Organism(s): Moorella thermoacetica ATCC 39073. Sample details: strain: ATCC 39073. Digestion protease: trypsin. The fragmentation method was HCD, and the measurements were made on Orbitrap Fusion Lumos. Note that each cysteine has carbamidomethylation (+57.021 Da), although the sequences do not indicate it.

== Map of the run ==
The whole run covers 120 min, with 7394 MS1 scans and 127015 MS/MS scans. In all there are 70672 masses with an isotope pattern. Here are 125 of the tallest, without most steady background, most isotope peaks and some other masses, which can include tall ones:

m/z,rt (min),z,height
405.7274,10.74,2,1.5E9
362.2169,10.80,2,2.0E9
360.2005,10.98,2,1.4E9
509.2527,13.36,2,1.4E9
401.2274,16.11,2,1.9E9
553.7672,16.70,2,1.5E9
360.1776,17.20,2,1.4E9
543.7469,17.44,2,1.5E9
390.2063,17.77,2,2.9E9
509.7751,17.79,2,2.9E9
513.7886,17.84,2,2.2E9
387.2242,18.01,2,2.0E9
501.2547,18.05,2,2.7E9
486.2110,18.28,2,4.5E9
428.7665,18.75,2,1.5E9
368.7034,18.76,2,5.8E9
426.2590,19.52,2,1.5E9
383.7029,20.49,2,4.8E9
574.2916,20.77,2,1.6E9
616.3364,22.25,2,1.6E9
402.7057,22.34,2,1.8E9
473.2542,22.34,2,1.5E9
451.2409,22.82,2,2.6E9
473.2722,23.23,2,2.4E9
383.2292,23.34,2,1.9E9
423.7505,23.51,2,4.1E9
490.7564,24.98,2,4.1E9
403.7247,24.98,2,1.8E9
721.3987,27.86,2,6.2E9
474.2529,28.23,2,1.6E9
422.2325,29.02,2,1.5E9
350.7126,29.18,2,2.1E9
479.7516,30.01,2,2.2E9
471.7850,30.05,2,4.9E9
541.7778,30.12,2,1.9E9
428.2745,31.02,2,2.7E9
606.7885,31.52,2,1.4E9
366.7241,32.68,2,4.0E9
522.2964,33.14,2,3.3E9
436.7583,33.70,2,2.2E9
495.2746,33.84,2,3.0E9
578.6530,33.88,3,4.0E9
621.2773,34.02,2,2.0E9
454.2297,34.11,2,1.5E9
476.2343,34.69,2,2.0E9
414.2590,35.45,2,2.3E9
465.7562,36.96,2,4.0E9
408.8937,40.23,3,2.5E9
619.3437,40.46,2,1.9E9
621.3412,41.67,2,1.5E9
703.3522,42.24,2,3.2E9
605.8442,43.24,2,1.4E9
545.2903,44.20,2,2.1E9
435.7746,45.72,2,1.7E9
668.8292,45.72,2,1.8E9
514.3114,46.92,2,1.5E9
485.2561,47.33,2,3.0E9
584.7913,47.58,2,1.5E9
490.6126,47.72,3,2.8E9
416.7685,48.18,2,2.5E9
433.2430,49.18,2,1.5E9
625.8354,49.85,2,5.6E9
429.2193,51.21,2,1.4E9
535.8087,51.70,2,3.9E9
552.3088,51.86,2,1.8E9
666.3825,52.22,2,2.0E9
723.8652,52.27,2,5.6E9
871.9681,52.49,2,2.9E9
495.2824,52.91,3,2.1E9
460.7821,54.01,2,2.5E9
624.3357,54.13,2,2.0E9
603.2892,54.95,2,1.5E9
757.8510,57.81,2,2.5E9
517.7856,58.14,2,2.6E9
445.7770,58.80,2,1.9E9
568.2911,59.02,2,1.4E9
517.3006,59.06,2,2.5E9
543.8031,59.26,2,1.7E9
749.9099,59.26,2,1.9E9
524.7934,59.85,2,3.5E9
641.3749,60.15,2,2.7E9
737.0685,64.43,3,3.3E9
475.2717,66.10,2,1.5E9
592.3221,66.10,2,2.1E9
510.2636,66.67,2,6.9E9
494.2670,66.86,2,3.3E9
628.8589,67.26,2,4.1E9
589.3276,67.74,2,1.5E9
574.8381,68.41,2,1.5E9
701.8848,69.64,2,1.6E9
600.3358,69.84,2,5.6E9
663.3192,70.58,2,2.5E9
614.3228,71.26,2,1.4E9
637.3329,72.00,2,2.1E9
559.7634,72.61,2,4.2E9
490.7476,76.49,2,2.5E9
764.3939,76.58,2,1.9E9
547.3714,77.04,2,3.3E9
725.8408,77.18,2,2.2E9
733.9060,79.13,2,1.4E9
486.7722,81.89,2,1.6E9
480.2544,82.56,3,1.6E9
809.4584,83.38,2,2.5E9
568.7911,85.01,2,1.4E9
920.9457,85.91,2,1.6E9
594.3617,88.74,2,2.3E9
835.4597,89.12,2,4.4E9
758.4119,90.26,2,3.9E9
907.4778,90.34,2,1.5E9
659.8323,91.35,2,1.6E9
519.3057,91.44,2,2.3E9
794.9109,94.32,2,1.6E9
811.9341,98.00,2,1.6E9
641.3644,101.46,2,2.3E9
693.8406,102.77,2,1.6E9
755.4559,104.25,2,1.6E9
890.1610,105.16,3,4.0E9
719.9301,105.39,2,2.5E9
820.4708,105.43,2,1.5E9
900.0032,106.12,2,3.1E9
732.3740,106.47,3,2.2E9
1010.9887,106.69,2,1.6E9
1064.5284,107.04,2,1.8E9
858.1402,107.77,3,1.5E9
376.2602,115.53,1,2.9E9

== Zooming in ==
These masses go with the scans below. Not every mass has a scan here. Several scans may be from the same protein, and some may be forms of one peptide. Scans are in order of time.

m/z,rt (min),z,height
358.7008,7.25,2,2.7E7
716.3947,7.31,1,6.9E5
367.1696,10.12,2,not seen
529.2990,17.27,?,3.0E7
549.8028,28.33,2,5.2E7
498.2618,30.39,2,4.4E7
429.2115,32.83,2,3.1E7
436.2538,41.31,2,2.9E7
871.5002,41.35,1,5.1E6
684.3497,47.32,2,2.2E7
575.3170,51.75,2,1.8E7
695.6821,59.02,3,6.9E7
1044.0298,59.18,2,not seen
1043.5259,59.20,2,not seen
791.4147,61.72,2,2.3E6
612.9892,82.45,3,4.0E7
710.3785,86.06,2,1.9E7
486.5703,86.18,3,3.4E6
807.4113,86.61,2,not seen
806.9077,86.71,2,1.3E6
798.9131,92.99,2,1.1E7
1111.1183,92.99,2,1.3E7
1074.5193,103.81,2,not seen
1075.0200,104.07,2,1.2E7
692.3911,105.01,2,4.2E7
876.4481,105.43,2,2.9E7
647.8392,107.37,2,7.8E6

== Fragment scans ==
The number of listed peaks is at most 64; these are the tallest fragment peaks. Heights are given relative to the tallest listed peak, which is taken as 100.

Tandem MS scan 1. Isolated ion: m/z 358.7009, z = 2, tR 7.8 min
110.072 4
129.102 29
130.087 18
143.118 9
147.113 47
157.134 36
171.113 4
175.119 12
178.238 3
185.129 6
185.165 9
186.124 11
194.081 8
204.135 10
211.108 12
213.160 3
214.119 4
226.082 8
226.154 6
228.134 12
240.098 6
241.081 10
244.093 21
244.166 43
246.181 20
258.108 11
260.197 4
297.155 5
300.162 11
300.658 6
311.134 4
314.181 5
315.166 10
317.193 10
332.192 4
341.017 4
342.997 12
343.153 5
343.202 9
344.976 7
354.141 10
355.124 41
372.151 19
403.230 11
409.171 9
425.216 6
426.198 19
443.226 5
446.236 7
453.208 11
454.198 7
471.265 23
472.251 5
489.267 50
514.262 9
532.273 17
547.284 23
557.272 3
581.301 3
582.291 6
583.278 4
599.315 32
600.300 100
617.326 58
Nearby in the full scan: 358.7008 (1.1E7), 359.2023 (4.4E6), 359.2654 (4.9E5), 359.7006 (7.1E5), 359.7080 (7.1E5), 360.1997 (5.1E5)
Candidates, best first: {"ALEAQGK": 0.98}
Source protein: Aminotransferase (Moth_1955, Q2RH36)
Annotated peaks:
m/z 147.113: y1+ +K
m/z 204.135: y2+ +G
m/z 332.192: y3+ +Q
m/z 403.230: y4+ +A
m/z 532.273: y5+ +E
m/z 185.129: b2+ +AL
m/z 129.102: y1-H2O+
m/z 130.087: y1-NH3+
m/z 186.124: y2-H2O+
m/z 315.166: y3-NH3+
m/z 514.262: y5-H2O+
m/z 314.181: y6-H2O++
m/z 157.134: a2+

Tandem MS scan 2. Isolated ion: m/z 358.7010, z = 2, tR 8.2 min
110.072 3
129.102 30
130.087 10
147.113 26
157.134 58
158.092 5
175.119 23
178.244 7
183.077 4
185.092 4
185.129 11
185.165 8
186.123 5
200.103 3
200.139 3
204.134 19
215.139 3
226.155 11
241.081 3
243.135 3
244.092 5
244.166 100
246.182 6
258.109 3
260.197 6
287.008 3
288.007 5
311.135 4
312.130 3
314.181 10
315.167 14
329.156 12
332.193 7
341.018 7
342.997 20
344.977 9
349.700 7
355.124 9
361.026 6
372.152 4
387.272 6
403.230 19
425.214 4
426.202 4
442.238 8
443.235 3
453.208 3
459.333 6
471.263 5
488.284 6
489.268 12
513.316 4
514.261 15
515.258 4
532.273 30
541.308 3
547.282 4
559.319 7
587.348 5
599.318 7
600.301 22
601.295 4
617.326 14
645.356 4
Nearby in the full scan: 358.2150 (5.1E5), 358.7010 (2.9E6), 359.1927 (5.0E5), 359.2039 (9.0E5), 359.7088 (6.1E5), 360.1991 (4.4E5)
Same precursor as scan 1 and at about the same time. Recurring here: scan 1's b2+, y1+, y2+, y3+, y4+ and y5+.
Candidates, best first: {"ALEAQGK": 0.99}
Source protein: Aminotransferase (Moth_1955, Q2RH36)
Annotated peaks:
m/z 147.113: y1+ +K
m/z 204.134: y2+ +G
m/z 332.193: y3+ +Q
m/z 403.230: y4+ +A
m/z 532.273: y5+ +E
m/z 645.356: y6+ +L
m/z 185.129: b2+ +AL
m/z 129.102: y1-H2O+
m/z 130.087: y1-NH3+
m/z 186.123: y2-H2O+
m/z 315.167: y3-NH3+
m/z 514.261: y5-H2O+
m/z 314.181: y6-H2O++
m/z 157.134: a2+

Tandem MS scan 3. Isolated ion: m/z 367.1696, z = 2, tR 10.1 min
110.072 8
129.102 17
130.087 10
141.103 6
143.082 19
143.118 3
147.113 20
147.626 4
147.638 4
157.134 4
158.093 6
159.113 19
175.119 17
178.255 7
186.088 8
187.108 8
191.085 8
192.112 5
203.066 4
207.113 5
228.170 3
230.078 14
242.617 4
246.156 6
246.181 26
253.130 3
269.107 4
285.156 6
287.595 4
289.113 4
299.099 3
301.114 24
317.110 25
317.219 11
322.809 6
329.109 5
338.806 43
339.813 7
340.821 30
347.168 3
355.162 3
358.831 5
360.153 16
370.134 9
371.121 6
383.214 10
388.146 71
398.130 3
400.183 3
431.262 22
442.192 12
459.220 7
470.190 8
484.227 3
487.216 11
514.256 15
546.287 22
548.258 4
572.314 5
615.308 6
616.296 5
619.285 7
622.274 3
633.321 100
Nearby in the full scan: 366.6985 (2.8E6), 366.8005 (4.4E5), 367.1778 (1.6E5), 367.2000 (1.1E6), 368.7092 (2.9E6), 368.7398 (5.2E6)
Candidates, best first: no peptide assigned

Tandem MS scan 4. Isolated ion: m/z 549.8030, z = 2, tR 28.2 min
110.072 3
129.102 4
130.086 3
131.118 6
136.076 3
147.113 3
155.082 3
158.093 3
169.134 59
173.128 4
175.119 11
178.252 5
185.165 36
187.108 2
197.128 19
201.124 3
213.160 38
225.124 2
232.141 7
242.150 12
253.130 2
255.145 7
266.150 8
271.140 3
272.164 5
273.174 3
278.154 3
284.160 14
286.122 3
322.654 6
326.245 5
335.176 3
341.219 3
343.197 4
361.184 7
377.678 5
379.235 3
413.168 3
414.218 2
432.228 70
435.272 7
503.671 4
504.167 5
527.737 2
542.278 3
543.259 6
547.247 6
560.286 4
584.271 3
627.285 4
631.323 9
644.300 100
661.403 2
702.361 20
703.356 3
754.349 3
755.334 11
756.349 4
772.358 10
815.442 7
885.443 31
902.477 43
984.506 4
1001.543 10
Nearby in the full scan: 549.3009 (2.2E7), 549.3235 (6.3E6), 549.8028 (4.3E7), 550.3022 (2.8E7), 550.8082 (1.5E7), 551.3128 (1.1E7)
Candidates, best first: {"PVSIAAQPGMK": 0.99}
Source protein: Aminotransferase (Moth_1955, Q2RH36)
Annotated peaks:
m/z 147.113: y1+ +K
m/z 278.154: y2+ +M
m/z 335.176: y3+ +G
m/z 432.228: y4+ +P
m/z 560.286: y5+ +Q
m/z 631.323: y6+ +A
m/z 702.361: y7+ +A
m/z 815.442: y8+ +I
m/z 902.477: y9+ +S
m/z 1001.543: y10+ +V
m/z 197.128: b2+ +PV
m/z 284.160: b3+ +S
m/z 129.102: y1-H2O+
m/z 130.086: y1-NH3+
m/z 414.218: y4-H2O+
m/z 543.259: y5-NH3+
m/z 885.443: y9-NH3+
m/z 266.150: b3-H2O+
m/z 379.235: b4-H2O+
m/z 169.134: a2+
m/z 155.082: int PG
m/z 173.128: int SI-CO
m/z 187.108: int VS
m/z 201.124: int SI
m/z 271.140: int AAQ
m/z 286.122: int PGM
m/z 343.197: int SIAA

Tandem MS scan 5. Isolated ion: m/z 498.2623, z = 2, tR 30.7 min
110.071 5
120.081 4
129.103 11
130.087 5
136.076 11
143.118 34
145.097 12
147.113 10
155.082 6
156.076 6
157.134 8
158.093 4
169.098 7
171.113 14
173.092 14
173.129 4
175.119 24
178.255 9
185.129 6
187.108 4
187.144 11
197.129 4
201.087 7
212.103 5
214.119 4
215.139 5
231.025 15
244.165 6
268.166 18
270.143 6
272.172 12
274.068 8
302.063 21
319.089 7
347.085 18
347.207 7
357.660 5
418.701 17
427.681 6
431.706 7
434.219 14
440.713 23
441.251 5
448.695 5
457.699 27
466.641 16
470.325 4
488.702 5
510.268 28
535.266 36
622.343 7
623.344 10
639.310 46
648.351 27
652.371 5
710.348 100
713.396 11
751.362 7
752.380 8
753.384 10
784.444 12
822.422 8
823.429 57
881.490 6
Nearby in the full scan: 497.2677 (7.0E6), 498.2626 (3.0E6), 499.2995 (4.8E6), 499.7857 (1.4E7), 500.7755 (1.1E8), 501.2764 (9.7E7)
Candidates, best first: {"ATIAEYATR": 0.99}
Source protein: Aminotransferase (Moth_1955, Q2RH36)
Annotated peaks:
m/z 175.119: y1+ +R
m/z 347.207: y3+ +AT
m/z 510.268: y4+ +Y
m/z 639.310: y5+ +E
m/z 710.348: y6+ +A
m/z 823.429: y7+ +I
m/z 173.092: b2+ +AT
m/z 158.093: y1-NH3+
m/z 155.082: b2-H2O+
m/z 268.166: b3-H2O+
m/z 145.097: a2+
m/z 136.076: immonium Y

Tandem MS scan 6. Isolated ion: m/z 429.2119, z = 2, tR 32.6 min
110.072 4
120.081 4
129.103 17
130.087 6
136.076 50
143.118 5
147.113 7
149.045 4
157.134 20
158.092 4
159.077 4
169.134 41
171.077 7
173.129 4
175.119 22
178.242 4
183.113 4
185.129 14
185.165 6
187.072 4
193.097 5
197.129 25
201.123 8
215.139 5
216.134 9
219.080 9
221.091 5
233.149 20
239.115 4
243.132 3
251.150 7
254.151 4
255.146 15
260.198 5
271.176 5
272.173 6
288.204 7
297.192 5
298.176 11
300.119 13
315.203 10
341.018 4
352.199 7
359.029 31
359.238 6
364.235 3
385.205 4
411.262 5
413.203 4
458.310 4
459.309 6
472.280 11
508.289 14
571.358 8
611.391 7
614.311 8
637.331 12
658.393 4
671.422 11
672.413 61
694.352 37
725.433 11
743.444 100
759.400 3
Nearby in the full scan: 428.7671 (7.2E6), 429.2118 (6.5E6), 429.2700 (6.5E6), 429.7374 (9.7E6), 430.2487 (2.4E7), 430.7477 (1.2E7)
Candidates, best first: {"YGEGYLR": 0.99}
Source protein: Aminotransferase (Moth_1955, Q2RH36)
Annotated peaks:
m/z 175.119: y1+ +R
m/z 288.204: y2+ +L
m/z 508.289: y4+ +GY
m/z 637.331: y5+ +E
m/z 694.352: y6+ +G
m/z 221.091: b2+ +YG
m/z 158.092: y1-NH3+
m/z 271.176: y2-NH3+
m/z 193.097: a2+
m/z 136.076: immonium Y

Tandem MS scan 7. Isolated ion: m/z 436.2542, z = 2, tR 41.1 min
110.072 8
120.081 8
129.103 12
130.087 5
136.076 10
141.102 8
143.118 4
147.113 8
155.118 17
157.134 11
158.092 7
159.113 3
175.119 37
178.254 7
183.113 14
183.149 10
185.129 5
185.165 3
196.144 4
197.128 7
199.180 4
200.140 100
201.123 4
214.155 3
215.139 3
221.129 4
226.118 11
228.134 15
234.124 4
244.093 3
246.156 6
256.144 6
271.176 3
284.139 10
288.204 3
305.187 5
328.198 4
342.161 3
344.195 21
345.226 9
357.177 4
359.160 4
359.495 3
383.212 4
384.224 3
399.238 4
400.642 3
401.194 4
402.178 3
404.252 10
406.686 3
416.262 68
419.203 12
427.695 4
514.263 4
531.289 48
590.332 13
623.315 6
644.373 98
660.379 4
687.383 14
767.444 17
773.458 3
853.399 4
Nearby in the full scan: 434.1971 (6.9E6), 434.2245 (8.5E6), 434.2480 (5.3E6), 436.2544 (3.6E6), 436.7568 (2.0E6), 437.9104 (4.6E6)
Candidates, best first: {"NIIDAGIR": 0.95}
Source protein: Aminotransferase (Moth_1955, Q2RH36)
Annotated peaks:
m/z 175.119: y1+ +R
m/z 288.204: y2+ +I
m/z 345.226: y3+ +G
m/z 416.262: y4+ +A
m/z 531.289: y5+ +D
m/z 644.373: y6+ +I
m/z 228.134: b2+ +NI
m/z 158.092: y1-NH3+
m/z 271.176: y2-NH3+
m/z 328.198: y3-NH3+
m/z 399.238: y4-NH3+
m/z 514.263: y5-NH3+
m/z 200.140: a2+
m/z 244.093: int DAG
m/z 357.177: int IDAG

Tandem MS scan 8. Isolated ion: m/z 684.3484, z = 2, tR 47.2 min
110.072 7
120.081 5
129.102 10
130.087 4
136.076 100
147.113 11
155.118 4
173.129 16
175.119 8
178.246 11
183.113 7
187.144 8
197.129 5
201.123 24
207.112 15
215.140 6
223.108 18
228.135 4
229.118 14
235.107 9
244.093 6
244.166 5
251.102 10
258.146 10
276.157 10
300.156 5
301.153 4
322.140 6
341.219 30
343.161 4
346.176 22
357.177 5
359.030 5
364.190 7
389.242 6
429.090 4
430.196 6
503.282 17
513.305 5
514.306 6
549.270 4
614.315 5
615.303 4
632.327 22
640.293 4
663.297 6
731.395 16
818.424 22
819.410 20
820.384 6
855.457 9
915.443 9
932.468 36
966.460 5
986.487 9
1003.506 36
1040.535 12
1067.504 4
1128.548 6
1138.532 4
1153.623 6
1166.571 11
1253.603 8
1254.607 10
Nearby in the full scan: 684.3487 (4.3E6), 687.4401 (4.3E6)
Candidates, best first: {"LSYANSVENIEK selected as M+1": 0.99}
Source protein: Aminotransferase (Moth_1955, Q2RH36)
Annotated peaks:
m/z 147.113: y1+ +K
m/z 276.157: y2+ +E
m/z 389.242: y3+ +I
m/z 503.282: y4+ +N
m/z 632.327: y5+ +E
m/z 731.395: y6+ +V
m/z 818.424: y7+ +S
m/z 932.468: y8+ +N
m/z 1003.506: y9+ +A
m/z 1166.571: y10+ +Y
m/z 1253.603: y11+ +S
m/z 201.123: b2+ +LS
m/z 364.190: b3+ +Y
m/z 549.270: b5+ +AN
m/z 129.102: y1-H2O+
m/z 130.087: y1-NH3+
m/z 258.146: y2-H2O+
m/z 614.315: y5-H2O+
m/z 615.303: y5-NH3+
m/z 915.443: y8-NH3+
m/z 986.487: y9-NH3+
m/z 183.113: b2-H2O+
m/z 346.176: b3-H2O+
m/z 173.129: a2+
m/z 207.112: int YA-CO
m/z 223.108: int SY-CO
m/z 228.135: int NI
m/z 229.118: int VE
m/z 235.107: int YA
m/z 244.093: int EN
m/z 251.102: int SY
m/z 301.153: int NSV
m/z 322.140: int SYA
m/z 343.161: int VEN
m/z 357.177: int ENI
m/z 430.196: int NSVE
m/z 136.076: immonium Y
m/z 1254.607: y11+ isotope

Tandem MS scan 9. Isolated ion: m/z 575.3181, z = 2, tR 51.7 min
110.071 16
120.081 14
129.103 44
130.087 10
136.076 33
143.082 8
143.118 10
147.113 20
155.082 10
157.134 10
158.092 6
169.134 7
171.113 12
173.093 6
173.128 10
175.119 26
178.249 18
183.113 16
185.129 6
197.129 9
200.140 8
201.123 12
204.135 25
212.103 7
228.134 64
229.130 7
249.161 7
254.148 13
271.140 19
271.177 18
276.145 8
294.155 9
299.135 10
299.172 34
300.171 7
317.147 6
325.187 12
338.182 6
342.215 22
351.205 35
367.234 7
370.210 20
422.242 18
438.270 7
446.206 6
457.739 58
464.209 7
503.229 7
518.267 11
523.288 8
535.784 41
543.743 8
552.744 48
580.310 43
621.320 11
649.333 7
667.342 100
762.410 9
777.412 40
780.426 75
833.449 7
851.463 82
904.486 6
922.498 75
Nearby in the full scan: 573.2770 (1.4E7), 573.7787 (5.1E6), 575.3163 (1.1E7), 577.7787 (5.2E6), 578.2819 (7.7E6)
Candidates, best first: {"AGVAALSGTAFGK": 0.99}
Source protein: Aminotransferase (Moth_1955, Q2RH36)
Annotated peaks:
m/z 147.113: y1+ +K
m/z 204.135: y2+ +G
m/z 351.205: y3+ +F
m/z 422.242: y4+ +A
m/z 523.288: y5+ +T
m/z 580.310: y6+ +G
m/z 667.342: y7+ +S
m/z 780.426: y8+ +L
m/z 851.463: y9+ +A
m/z 922.498: y10+ +A
m/z 228.134: b3+ +AGV
m/z 299.172: b4+ +A
m/z 370.210: b5+ +A
m/z 129.103: y1-H2O+
m/z 130.087: y1-NH3+
m/z 649.333: y7-H2O+
m/z 762.410: y8-H2O+
m/z 833.449: y9-H2O+
m/z 904.486: y10-H2O+
m/z 200.140: a3+
m/z 271.177: a4+
m/z 342.215: a5+
m/z 143.082: int AA
m/z 143.118: int VA-CO
m/z 155.082: int TA-H2O
m/z 157.134: int AL-CO
m/z 171.113: int VA
m/z 173.093: int TA
m/z 173.128: int LS-CO
m/z 183.113: int LS-H2O
m/z 185.129: int AL
m/z 201.123: int LS
m/z 317.147: int SGTA
m/z 120.081: immonium F

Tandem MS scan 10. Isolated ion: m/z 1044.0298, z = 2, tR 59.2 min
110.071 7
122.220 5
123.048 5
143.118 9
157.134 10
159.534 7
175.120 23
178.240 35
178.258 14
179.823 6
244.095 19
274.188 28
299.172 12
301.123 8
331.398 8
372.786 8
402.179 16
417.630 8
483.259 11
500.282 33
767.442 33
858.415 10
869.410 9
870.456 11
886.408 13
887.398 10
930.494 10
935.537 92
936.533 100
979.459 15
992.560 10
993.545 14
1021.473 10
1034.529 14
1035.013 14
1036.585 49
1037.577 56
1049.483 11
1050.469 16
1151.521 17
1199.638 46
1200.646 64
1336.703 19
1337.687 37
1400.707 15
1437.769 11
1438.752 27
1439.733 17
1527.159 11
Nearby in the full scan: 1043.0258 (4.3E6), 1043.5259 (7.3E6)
Candidates, best first: {"ALNEGYTHYTPAPGLPEVR selected as M+2": 0.99}
Source protein: Aminotransferase (Moth_1955, Q2RH36)
Annotated peaks:
m/z 175.120: y1+ +R
m/z 274.188: y2+ +V
m/z 500.282: y4+ +PE
m/z 767.442: y7+ +PGL
m/z 935.537: y9+ +PA
m/z 1036.585: y10+ +T
m/z 1199.638: y11+ +Y
m/z 1336.703: y12+ +H
m/z 1437.769: y13+ +T
m/z 299.172: b3+ +ALN
m/z 886.408: b8+
m/z 1049.483: b9+ +Y
m/z 483.259: y4-NH3+
m/z 157.134: a2+
m/z 858.415: a8+
m/z 1021.473: a9+
m/z 1034.529: parent-NH3++
m/z 402.179: int YTH
m/z 110.071: immonium H
m/z 936.533: y9+ isotope
m/z 1200.646: y11+ isotope

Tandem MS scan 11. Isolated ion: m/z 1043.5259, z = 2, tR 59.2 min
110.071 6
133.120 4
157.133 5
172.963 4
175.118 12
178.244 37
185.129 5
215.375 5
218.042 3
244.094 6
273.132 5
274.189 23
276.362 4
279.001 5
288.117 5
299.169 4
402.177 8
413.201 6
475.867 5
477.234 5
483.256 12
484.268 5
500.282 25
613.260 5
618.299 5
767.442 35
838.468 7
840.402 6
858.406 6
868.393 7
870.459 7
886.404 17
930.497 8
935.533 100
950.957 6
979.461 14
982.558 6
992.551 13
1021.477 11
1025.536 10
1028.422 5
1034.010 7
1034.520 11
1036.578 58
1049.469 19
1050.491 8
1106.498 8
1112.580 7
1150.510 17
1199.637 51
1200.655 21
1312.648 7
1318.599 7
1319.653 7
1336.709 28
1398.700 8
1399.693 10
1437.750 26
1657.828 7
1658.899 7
Candidates, best first: {"ALNEGYTHYTPAPGLPEVR selected as M+1": 0.99}
Source protein: Aminotransferase (Moth_1955, Q2RH36)
Annotated peaks:
m/z 175.118: y1+ +R
m/z 274.189: y2+ +V
m/z 500.282: y4+ +PE
m/z 767.442: y7+ +PGL
m/z 838.468: y8+ +A
m/z 935.533: y9+ +P
m/z 1036.578: y10+ +T
m/z 1199.637: y11+ +Y
m/z 1336.709: y12+ +H
m/z 1437.750: y13+ +T
m/z 1657.828: y15+ +GY
m/z 950.957: y17++ +NE
m/z 185.129: b2+ +AL
m/z 299.169: b3+ +N
m/z 886.404: b8+
m/z 1049.469: b9+ +Y
m/z 1150.510: b10+ +T
m/z 1318.599: b12+ +PA
m/z 483.256: y4-NH3+
m/z 1319.653: y12-NH3+
m/z 868.393: b8-H2O+
m/z 157.133: a2+
m/z 858.406: a8+
m/z 1021.477: a9+
m/z 1034.010: parent-H2O++
m/z 1034.520: parent-NH3++
m/z 244.094: int NE
m/z 402.177: int YTH
m/z 110.071: immonium H

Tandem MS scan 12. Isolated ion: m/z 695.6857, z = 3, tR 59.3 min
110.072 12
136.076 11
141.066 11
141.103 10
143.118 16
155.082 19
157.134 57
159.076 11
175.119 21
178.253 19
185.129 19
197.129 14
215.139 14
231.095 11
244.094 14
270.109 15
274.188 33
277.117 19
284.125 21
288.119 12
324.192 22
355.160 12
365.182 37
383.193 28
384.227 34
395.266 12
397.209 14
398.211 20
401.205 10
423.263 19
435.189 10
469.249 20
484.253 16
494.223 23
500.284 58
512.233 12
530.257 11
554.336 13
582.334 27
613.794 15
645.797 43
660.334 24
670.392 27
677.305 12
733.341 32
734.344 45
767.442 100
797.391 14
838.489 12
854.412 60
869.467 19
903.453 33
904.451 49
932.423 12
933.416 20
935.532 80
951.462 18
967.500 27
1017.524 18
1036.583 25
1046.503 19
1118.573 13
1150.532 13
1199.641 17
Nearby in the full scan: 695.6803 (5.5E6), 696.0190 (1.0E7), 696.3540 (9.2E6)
Candidates, best first: {"ALNEGYTHYTPAPGLPEVR": 0.99}
Source protein: Aminotransferase (Moth_1955, Q2RH36)
Annotated peaks:
m/z 175.119: y1+ +R
m/z 274.188: y2+ +V
m/z 500.284: y4+ +PE
m/z 670.392: y6+ +GL
m/z 767.442: y7+ +P
m/z 384.227: y7++
m/z 838.489: y8+ +A
m/z 935.532: y9+ +P
m/z 1036.583: y10+ +T
m/z 1199.641: y11+ +Y
m/z 185.129: b2+ +AL
m/z 1150.532: b10+
m/z 660.334: y12-NH3++
m/z 435.189: b8-NH3++
m/z 157.134: a2+
m/z 397.209: int GLPE
m/z 110.072: immonium H
m/z 136.076: immonium Y

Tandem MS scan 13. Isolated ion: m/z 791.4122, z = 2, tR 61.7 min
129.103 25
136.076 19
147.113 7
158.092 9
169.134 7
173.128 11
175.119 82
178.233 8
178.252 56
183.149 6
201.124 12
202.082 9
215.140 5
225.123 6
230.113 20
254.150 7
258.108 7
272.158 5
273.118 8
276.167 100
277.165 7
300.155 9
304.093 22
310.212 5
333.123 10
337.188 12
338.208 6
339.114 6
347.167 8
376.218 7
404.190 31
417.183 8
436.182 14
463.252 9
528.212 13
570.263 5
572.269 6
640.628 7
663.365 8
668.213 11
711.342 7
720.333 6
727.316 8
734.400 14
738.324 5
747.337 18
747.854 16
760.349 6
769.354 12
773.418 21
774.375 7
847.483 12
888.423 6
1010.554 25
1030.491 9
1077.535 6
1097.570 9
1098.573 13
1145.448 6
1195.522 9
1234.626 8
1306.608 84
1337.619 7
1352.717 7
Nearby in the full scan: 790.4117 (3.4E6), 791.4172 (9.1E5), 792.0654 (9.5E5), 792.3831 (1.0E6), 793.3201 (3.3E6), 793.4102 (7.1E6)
Candidates, best first: {"TQENVYLASLSTGAK": 0.99}
Source protein: Flagellin-like protein (Moth_0747, Q2RKH4)
Annotated peaks:
m/z 147.113: y1+ +K
m/z 376.218: y4+ +TGA
m/z 463.252: y5+ +S
m/z 663.365: y7+ +SL
m/z 734.400: y8+ +A
m/z 847.483: y9+ +L
m/z 1010.554: y10+ +Y
m/z 1352.717: y13+ +ENV
m/z 230.113: b2+ +TQ
m/z 572.269: b5+ +ENV
m/z 129.103: y1-H2O+
m/z 201.124: y2-NH3+
m/z 136.076: immonium Y

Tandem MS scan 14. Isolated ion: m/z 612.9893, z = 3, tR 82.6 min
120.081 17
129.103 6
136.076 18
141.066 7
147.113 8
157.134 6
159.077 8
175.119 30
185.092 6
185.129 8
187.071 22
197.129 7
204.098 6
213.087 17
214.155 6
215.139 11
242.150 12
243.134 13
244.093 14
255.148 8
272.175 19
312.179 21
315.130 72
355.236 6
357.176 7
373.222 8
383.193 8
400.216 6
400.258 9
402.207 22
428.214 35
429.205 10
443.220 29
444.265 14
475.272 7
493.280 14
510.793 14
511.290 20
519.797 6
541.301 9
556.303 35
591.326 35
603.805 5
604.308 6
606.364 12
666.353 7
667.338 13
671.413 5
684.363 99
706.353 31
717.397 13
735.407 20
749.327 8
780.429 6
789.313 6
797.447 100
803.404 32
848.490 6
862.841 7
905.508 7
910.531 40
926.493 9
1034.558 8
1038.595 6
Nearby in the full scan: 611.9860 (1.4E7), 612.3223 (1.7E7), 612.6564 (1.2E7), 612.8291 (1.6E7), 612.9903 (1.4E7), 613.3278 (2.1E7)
Candidates, best first: {"EIIHLEIGEPDFATPR": 0.99}
Source protein: Aminotransferase (Moth_1955, Q2RH36)
Annotated peaks:
m/z 175.119: y1+ +R
m/z 272.175: y2+ +P
m/z 373.222: y3+ +T
m/z 444.265: y4+ +A
m/z 591.326: y5+ +F
m/z 706.353: y6+ +D
m/z 803.404: y7+ +P
m/z 402.207: y7++
m/z 243.134: b2+ +EI
m/z 493.280: b4+ +IH
m/z 606.364: b5+ +L
m/z 735.407: b6+ +E
m/z 848.490: b7+ +I
m/z 905.508: b8+ +G
m/z 1034.558: b9+ +E
m/z 255.148: y2-NH3+
m/z 475.272: b4-H2O+
m/z 717.397: b6-H2O+
m/z 215.139: a2+
m/z 120.081: immonium F

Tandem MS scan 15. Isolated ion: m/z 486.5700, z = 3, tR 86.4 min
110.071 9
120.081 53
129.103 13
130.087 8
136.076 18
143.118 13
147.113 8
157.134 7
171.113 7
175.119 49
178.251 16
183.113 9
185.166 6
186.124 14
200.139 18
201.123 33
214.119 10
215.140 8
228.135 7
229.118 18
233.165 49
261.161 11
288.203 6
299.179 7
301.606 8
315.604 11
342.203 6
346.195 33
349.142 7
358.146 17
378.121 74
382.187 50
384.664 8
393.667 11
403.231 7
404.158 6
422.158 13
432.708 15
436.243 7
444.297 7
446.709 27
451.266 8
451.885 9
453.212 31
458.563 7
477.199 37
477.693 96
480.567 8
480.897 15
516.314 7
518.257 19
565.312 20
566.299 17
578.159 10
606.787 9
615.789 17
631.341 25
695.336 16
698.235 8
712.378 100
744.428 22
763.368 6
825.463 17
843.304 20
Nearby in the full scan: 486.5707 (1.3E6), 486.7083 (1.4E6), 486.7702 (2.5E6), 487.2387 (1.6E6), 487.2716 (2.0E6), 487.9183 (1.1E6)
Candidates, best first: {"NIVVLADEIYDR, carrying a calcium ion in place of two protons (+37.947 Da) at an undetermined site": 0.40, "something else": 0.60}
Source protein: Aminotransferase (Moth_1955, Q2RH36), if the peptide is right
Annotated peaks:
m/z 175.119: y1+ +R
m/z 453.212: y3+ +YD
m/z 566.299: y4+ +I
m/z 695.336: y5+ +E
m/z 615.789: y10++
m/z 228.135: b2+ +NI
m/z 763.368: b7+
m/z 606.787: y10-H2O++
m/z 200.139: a2+
m/z 480.567: parent-H2O+++
m/z 480.897: parent-NH3+++
m/z 136.076: immonium Y

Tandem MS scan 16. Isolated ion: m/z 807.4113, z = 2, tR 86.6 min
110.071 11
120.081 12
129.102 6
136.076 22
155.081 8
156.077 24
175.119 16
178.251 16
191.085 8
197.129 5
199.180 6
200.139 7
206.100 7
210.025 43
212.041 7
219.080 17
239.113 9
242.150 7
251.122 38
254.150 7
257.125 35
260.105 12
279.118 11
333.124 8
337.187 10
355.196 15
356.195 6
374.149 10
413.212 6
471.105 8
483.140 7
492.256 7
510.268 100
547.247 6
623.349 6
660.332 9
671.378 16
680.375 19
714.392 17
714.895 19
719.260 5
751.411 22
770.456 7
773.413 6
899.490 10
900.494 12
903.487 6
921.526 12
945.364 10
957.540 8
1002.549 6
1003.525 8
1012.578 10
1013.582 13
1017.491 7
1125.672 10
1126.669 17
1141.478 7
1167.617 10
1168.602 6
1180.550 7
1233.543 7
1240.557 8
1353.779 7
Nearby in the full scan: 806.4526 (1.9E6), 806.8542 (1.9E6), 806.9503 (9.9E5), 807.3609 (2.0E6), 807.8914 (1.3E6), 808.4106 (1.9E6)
Candidates, best first: {"M(+15.99)ANLGTETAFMVLAK selected as M+1": 0.35, "something else": 0.65}
Source protein: Aminotransferase (Moth_1955, Q2RH36), if the peptide is right
Annotated peaks:
m/z 1167.617: y11+
m/z 219.080: b2+ +M(+15.99)A
m/z 333.124: b3+ +N
m/z 129.102: y1-H2O+
m/z 200.139: y2-H2O+
m/z 155.081: b2-CH4SO+
m/z 191.085: a2+
m/z 120.081: immonium F

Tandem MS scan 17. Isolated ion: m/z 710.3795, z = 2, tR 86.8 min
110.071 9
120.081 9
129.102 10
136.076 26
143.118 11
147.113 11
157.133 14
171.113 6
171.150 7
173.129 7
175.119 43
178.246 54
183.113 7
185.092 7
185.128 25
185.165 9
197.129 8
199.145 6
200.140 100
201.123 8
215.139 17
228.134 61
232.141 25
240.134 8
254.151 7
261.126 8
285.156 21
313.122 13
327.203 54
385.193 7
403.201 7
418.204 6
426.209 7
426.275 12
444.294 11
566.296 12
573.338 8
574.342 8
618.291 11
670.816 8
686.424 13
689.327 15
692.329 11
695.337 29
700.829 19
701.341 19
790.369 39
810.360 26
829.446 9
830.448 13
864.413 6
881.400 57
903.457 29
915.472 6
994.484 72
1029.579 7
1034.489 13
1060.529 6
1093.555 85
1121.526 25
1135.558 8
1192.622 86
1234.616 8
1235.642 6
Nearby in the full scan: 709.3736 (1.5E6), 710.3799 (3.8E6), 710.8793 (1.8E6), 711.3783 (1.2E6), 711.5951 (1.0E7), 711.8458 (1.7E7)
Candidates, best first: {"NIVVLADEIYDR": 0.99}
Source protein: Aminotransferase (Moth_1955, Q2RH36)
Annotated peaks:
m/z 175.119: y1+ +R
m/z 566.296: y4+ +IYD
m/z 695.337: y5+ +E
m/z 810.360: y6+ +D
m/z 881.400: y7+ +A
m/z 994.484: y8+ +L
m/z 1093.555: y9+ +V
m/z 1192.622: y10+ +V
m/z 228.134: b2+ +NI
m/z 327.203: b3+ +V
m/z 426.275: b4+ +V
m/z 200.140: a2+
m/z 171.150: int VV-CO
m/z 199.145: int VV
m/z 136.076: immonium Y
Probable second peptide in the scan: IALSMITAAEADGR, 2+, precursor 709.87. Ions: b2+ 185.128, y2+ 232.141, y4+ 418.204, y7+ 689.327, y8+ 790.369, y9+ 903.457, y10+ 1034.489, y11+ 1121.526, y12+ 1234.616

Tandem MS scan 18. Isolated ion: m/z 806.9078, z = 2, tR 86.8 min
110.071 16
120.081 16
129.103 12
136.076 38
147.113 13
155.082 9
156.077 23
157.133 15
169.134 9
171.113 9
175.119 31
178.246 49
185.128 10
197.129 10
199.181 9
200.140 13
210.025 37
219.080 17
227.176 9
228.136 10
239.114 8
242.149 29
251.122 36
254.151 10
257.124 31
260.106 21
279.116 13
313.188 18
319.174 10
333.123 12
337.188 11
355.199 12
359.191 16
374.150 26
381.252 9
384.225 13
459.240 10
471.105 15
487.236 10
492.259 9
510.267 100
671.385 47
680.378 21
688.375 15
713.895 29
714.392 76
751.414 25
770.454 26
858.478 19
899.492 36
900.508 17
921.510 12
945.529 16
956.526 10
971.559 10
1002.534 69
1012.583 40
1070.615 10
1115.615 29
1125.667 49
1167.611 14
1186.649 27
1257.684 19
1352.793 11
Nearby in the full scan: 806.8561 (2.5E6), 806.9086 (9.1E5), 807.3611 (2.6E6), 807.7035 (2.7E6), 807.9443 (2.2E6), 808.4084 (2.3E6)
Candidates, best first: {"M(+15.99)ANLGTETAFMVLAK": 0.90}
Source protein: Aminotransferase (Moth_1955, Q2RH36)
Annotated peaks:
m/z 147.113: y1+ +K
m/z 1167.611: y11+
m/z 219.080: b2+ +M(+15.99)A
m/z 333.123: b3+ +N
m/z 129.103: y1-H2O+
m/z 200.140: y2-H2O+
m/z 155.082: b2-CH4SO+
m/z 120.081: immonium F

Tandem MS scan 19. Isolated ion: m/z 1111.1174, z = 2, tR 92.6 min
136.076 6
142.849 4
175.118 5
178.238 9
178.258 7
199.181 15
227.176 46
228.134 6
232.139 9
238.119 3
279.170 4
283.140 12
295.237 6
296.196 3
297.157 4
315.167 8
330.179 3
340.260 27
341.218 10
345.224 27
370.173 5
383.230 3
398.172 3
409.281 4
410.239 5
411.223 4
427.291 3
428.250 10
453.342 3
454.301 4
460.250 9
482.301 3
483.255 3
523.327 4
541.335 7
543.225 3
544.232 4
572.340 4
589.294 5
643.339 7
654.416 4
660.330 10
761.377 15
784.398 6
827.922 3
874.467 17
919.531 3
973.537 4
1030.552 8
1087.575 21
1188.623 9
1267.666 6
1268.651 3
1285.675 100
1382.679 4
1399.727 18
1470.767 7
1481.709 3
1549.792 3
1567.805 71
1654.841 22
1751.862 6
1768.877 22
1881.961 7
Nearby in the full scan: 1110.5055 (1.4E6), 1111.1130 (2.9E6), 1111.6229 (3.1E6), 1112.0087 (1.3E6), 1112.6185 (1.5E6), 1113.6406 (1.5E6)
Candidates, best first: {"LLIINSPANPTGGVLTAEDIGR": 0.50, "LLILNSPANPTGGVLTAEDIGR": 0.50}
Source protein: Aminotransferase (Moth_1955, Q2RH36)
Annotated peaks, assuming the first:
m/z 175.118: y1+ +R
m/z 232.139: y2+ +G
m/z 345.224: y3+ +I
m/z 460.250: y4+ +D
m/z 589.294: y5+ +E
m/z 660.330: y6+ +A
m/z 761.377: y7+ +T
m/z 874.467: y8+ +L
m/z 973.537: y9+ +V
m/z 1030.552: y10+ +G
m/z 1087.575: y11+ +G
m/z 1188.623: y12+ +T
m/z 1285.675: y13+ +P
m/z 643.339: y13++
m/z 1399.727: y14+ +N
m/z 1470.767: y15+ +A
m/z 1567.805: y16+ +P
m/z 784.398: y16++
m/z 1654.841: y17+ +S
m/z 827.922: y17++
m/z 1768.877: y18+ +N
m/z 1881.961: y19+ +I
m/z 227.176: b2+ +LL
m/z 340.260: b3+ +I
m/z 453.342: b4+ +I
m/z 654.416: b6+ +NS
m/z 1267.666: y13-H2O+
m/z 1268.651: y13-NH3+
m/z 1382.679: y14-NH3+
m/z 1549.792: y16-H2O+
m/z 1751.862: y18-NH3+
m/z 919.531: b9-NH3+
m/z 199.181: a2+
m/z 228.134: int IN
m/z 283.140: int PAN
m/z 297.157: int INS-H2O
m/z 315.167: int INS
m/z 341.218: int IIN
m/z 370.173: int NSPA
m/z 428.250: int IINS
m/z 454.301: int LIIN

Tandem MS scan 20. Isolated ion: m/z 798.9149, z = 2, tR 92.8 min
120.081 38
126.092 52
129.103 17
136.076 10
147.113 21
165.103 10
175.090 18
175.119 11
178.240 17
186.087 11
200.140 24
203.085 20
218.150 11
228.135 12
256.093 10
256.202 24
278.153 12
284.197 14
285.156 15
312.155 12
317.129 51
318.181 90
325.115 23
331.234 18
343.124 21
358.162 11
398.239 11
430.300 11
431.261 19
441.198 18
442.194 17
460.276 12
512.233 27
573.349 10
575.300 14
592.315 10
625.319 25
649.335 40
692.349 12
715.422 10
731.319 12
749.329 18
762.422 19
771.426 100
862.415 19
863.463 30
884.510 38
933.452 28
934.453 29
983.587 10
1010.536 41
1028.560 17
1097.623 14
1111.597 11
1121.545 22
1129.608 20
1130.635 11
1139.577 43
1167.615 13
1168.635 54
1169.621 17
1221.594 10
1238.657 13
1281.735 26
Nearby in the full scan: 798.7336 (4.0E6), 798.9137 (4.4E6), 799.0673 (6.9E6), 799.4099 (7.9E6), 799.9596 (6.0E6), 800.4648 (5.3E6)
Relative to scan 18, this peptide measures about 15.99 Da lighter. Recurring here: scan 18's y1+ and y11+. Shifted by that mass: scan 18's b3+ to 317.129.
Candidates, best first: {"MANLGTETAFMVLAK": 0.90}
Source protein: Aminotransferase (Moth_1955, Q2RH36)
Annotated peaks:
m/z 147.113: y1+ +K
m/z 218.150: y2+ +A
m/z 331.234: y3+ +L
m/z 430.300: y4+ +V
m/z 1167.615: y11+
m/z 203.085: b2+ +MA
m/z 317.129: b3+ +N
m/z 129.103: y1-H2O+
m/z 200.140: y2-H2O+
m/z 762.422: y7-NH3+
m/z 863.463: y8-NH3+
m/z 575.300: y11-H2O++
m/z 175.090: a2+
m/z 120.081: immonium F
Probable second peptide in the scan: DGTSVEFTIGSNIMK, 2+, precursor 799.89. Ions: y2+ 278.153, y5+ 592.315, y6+ 649.335, y9+ 1010.536, y10+ 1139.577

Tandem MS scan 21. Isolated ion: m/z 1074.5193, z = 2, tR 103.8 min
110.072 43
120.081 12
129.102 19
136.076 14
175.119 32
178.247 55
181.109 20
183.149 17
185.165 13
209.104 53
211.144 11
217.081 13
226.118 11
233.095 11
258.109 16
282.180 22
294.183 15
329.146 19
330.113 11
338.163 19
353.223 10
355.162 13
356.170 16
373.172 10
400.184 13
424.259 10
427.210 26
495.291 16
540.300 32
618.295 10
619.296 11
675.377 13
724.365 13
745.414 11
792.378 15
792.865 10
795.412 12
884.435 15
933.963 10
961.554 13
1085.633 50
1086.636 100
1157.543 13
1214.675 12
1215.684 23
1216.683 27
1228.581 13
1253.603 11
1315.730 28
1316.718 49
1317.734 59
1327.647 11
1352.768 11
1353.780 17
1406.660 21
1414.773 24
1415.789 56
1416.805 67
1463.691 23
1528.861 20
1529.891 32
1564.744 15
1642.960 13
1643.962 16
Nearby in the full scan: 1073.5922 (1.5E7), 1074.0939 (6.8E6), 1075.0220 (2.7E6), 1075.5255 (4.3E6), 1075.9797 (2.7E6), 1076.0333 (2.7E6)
Candidates, best first: {"AAQEALTGPQDAAEAMVAEFK": 0.90}
Source protein: Aminotransferase (Moth_1955, Q2RH36)
Annotated peaks:
m/z 294.183: y2+ +FK
m/z 724.365: y6+
m/z 795.412: y7+ +A
m/z 1406.660: y13+
m/z 1463.691: y14+ +G
m/z 1564.744: y15+ +T
m/z 400.184: b4+
m/z 129.102: y1-H2O+
m/z 120.081: immonium F

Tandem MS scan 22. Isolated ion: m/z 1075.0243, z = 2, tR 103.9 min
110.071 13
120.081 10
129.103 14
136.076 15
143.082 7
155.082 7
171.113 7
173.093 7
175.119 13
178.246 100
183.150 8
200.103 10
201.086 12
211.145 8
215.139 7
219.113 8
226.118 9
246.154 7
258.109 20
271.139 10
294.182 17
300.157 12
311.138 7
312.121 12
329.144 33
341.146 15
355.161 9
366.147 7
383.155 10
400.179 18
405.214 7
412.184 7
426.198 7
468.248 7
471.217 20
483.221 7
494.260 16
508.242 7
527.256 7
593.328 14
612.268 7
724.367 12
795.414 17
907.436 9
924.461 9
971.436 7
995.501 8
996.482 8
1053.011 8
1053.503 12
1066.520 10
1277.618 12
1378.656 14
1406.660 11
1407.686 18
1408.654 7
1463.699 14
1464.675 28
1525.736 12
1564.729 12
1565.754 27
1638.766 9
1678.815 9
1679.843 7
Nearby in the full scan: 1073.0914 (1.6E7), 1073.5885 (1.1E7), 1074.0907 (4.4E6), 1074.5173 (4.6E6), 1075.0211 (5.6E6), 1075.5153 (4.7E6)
Candidates, best first: {"AAQEALTGPQDAAEAMVAEFK selected as M+1": 0.99}
Source protein: Aminotransferase (Moth_1955, Q2RH36)
Annotated peaks:
m/z 294.182: y2+ +FK
m/z 494.260: y4+ +AE
m/z 593.328: y5+ +V
m/z 724.367: y6+ +M
m/z 795.414: y7+ +A
m/z 924.461: y8+ +E
m/z 995.501: y9+ +A
m/z 1066.520: y10+ +A
m/z 1406.660: y13+ +PQD
m/z 1463.699: y14+ +G
m/z 1564.729: y15+ +T
m/z 143.082: b2+ +AA
m/z 271.139: b3+ +Q
m/z 400.179: b4+ +E
m/z 471.217: b5+ +A
m/z 129.103: y1-H2O+
m/z 405.214: y3-H2O+
m/z 907.436: y8-NH3+
m/z 383.155: b4-NH3+
m/z 258.109: int DAA
m/z 300.157: int VAE
m/z 329.144: int AQE
m/z 341.146: int PQD
m/z 412.184: int PQDA
m/z 483.221: int PQDAA
m/z 120.081: immonium F

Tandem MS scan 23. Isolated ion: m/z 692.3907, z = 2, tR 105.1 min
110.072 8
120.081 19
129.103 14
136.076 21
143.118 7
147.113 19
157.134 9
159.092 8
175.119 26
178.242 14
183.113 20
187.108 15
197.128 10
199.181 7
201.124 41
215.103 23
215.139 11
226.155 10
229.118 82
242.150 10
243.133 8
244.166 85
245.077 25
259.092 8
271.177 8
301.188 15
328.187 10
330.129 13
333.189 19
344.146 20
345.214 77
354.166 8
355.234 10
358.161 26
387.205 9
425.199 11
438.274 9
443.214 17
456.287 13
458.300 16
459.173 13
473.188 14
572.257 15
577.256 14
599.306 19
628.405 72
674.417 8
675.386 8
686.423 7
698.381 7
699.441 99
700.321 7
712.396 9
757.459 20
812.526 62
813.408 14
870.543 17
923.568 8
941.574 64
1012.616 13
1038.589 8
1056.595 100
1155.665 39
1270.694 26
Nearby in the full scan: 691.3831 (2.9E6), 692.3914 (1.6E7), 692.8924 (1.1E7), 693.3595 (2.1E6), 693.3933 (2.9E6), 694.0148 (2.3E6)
Candidates, best first: {"LDVDELAGLITPK": 0.99}
Source protein: Aminotransferase (Moth_1955, Q2RH36)
Annotated peaks:
m/z 147.113: y1+ +K
m/z 244.166: y2+ +P
m/z 345.214: y3+ +T
m/z 458.300: y4+ +I
m/z 628.405: y6+ +GL
m/z 699.441: y7+ +A
m/z 812.526: y8+ +L
m/z 941.574: y9+ +E
m/z 1056.595: y10+ +D
m/z 1155.665: y11+ +V
m/z 1270.694: y12+ +D
m/z 229.118: b2+ +LD
m/z 328.187: b3+ +V
m/z 443.214: b4+ +D
m/z 572.257: b5+ +E
m/z 813.408: b8+ +LAG
m/z 129.103: y1-H2O+
m/z 226.155: y2-H2O+
m/z 1038.589: y10-H2O+
m/z 425.199: b4-H2O+
m/z 201.124: a2+
m/z 187.108: int DV-CO
m/z 197.128: int IT-H2O
m/z 215.103: int DV
m/z 215.139: int IT
m/z 242.150: int LAG
m/z 243.133: int EL
m/z 245.077: int DE
m/z 330.129: int DVD
m/z 344.146: int VDE
m/z 355.234: int LAGL
m/z 358.161: int DEL
m/z 459.173: int DVDE
Probable second peptide in the scan: EELAALAEVIVAR, 2+, precursor 692.40. Ions: y1+ 175.119, b2+ 259.092, y6+ 686.423, y7+ 757.459, y8+ 870.543, y10+ 1012.616

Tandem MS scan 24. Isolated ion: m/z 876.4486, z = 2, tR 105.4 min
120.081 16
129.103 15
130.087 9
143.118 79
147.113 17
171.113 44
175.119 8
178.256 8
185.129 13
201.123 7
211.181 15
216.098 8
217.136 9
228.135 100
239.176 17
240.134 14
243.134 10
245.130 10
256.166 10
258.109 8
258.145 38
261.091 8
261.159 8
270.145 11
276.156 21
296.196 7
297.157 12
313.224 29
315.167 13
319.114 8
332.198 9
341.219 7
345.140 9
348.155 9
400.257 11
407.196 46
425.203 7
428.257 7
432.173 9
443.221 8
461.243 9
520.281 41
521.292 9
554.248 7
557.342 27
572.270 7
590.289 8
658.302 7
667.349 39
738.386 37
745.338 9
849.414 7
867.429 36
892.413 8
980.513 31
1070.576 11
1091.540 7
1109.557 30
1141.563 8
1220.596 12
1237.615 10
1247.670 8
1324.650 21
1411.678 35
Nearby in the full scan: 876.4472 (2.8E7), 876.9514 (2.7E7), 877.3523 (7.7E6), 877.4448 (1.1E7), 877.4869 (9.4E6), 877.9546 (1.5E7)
Candidates, best first: {"GLGLSSQELEAFLMEK": 0.99}
Source protein: Aminotransferase (Moth_1955, Q2RH36)
Annotated peaks:
m/z 147.113: y1+ +K
m/z 276.156: y2+ +E
m/z 407.196: y3+ +M
m/z 520.281: y4+ +L
m/z 667.349: y5+ +F
m/z 738.386: y6+ +A
m/z 867.429: y7+ +E
m/z 980.513: y8+ +L
m/z 1109.557: y9+ +E
m/z 1237.615: y10+ +Q
m/z 1324.650: y11+ +S
m/z 1411.678: y12+ +S
m/z 171.113: b2+ +GL
m/z 228.135: b3+ +G
m/z 341.219: b4+ +L
m/z 129.103: y1-H2O+
m/z 130.087: y1-NH3+
m/z 258.145: y2-H2O+
m/z 849.414: y7-H2O+
m/z 1091.540: y9-H2O+
m/z 1220.596: y10-NH3+
m/z 143.118: a2+
m/z 313.224: a4+
m/z 201.123: int LS
m/z 216.098: int SQ
m/z 217.136: int LM-CO
m/z 243.134: int EL
m/z 245.130: int LM
m/z 258.109: int QE
m/z 261.091: int ME
m/z 261.159: int FL
m/z 332.198: int AFL
m/z 345.140: int SQE
m/z 348.155: int EAF
m/z 432.173: int SSQE
m/z 461.243: int LEAF
m/z 120.081: immonium F

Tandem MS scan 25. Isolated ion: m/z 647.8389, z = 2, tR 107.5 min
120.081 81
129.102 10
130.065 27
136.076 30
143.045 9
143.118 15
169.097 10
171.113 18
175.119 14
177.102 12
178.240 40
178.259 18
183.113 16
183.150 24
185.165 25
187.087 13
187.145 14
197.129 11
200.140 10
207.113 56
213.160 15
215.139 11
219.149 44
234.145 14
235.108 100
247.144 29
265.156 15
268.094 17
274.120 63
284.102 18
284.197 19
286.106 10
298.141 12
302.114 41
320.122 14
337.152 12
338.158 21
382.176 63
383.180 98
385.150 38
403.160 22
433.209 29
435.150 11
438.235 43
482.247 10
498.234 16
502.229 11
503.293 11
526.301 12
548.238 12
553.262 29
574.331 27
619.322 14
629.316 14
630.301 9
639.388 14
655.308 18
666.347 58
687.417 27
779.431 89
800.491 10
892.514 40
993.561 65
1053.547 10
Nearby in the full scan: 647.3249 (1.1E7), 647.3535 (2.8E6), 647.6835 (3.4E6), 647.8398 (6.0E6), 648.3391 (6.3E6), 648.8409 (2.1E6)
Candidates, best first: {"DWTIILDGFSK": 0.99}
Source protein: Aminotransferase (Moth_1955, Q2RH36)
Annotated peaks:
m/z 234.145: y2+ +SK
m/z 438.235: y4+ +GF
m/z 553.262: y5+ +D
m/z 666.347: y6+ +L
m/z 779.431: y7+ +I
m/z 892.514: y8+ +I
m/z 993.561: y9+ +T
m/z 302.114: b2+ +DW
m/z 403.160: b3+ +T
m/z 129.102: y1-H2O+
m/z 284.102: b2-H2O+
m/z 385.150: b3-H2O+
m/z 498.234: b4-H2O+
m/z 274.120: a2+
m/z 320.122: int DGF
m/z 433.209: int LDGF
m/z 120.081: immonium F

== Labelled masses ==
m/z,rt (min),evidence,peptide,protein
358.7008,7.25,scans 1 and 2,ALEAQGK,Aminotransferase (Q2RH36)
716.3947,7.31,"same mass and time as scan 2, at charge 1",ALEAQGK,Aminotransferase (Q2RH36)
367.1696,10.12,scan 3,unknown,-
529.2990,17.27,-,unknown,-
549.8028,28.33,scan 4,PVSIAAQPGMK,Aminotransferase (Q2RH36)
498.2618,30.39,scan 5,ATIAEYATR,Aminotransferase (Q2RH36)
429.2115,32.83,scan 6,YGEGYLR,Aminotransferase (Q2RH36)
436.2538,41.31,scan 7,NIIDAGIR,Aminotransferase (Q2RH36)
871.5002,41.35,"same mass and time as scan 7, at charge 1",NIIDAGIR,Aminotransferase (Q2RH36)
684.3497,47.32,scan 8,LSYANSVENIEK selected as M+1,Aminotransferase (Q2RH36)
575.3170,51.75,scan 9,AGVAALSGTAFGK,Aminotransferase (Q2RH36)
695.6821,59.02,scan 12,ALNEGYTHYTPAPGLPEVR,Aminotransferase (Q2RH36)
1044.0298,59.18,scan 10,ALNEGYTHYTPAPGLPEVR selected as M+2,Aminotransferase (Q2RH36)
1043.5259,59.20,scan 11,ALNEGYTHYTPAPGLPEVR selected as M+1,Aminotransferase (Q2RH36)
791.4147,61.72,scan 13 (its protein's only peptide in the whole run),TQENVYLASLSTGAK,Flagellin-like protein (Q2RKH4) (rests on one peptide)
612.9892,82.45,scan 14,EIIHLEIGEPDFATPR,Aminotransferase (Q2RH36)
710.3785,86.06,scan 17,NIVVLADEIYDR,Aminotransferase (Q2RH36)
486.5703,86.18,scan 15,"NIVVLADEIYDR and a calcium ion in place of two protons (+37.947 Da), position not fixed by the fragments (only a guess)","Aminotransferase (Q2RH36), if the peptide is right"
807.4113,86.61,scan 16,M(+15.99)ANLGTETAFMVLAK selected as M+1 (only a guess),"Aminotransferase (Q2RH36), if the peptide is right"
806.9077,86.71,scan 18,M(+15.99)ANLGTETAFMVLAK,Aminotransferase (Q2RH36)
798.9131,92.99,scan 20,MANLGTETAFMVLAK,Aminotransferase (Q2RH36)
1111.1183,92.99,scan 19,LLIINSPANPTGGVLTAEDIGR (I or L uncertain),Aminotransferase (Q2RH36)
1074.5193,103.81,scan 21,AAQEALTGPQDAAEAMVAEFK,Aminotransferase (Q2RH36)
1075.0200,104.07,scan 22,AAQEALTGPQDAAEAMVAEFK selected as M+1,Aminotransferase (Q2RH36)
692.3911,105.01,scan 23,LDVDELAGLITPK,Aminotransferase (Q2RH36)
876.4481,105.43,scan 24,GLGLSSQELEAFLMEK,Aminotransferase (Q2RH36)
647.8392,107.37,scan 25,DWTIILDGFSK,Aminotransferase (Q2RH36)

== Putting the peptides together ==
- Scans 1, 2, 4, 5, 6, 7, 8, 9, 10, 11, 12, 14, 17, 18, 19, 20, 21, 22, 23, 24 and 25: 16 peptides of Aminotransferase (Moth_1955, Q2RH36). These scans cover residues 10-24, 27-85, 154-166, 169-190, 199-210, 218-239, 279-299 and 332-379 of its 392 residues. Scans 15 and 16 may belong here too.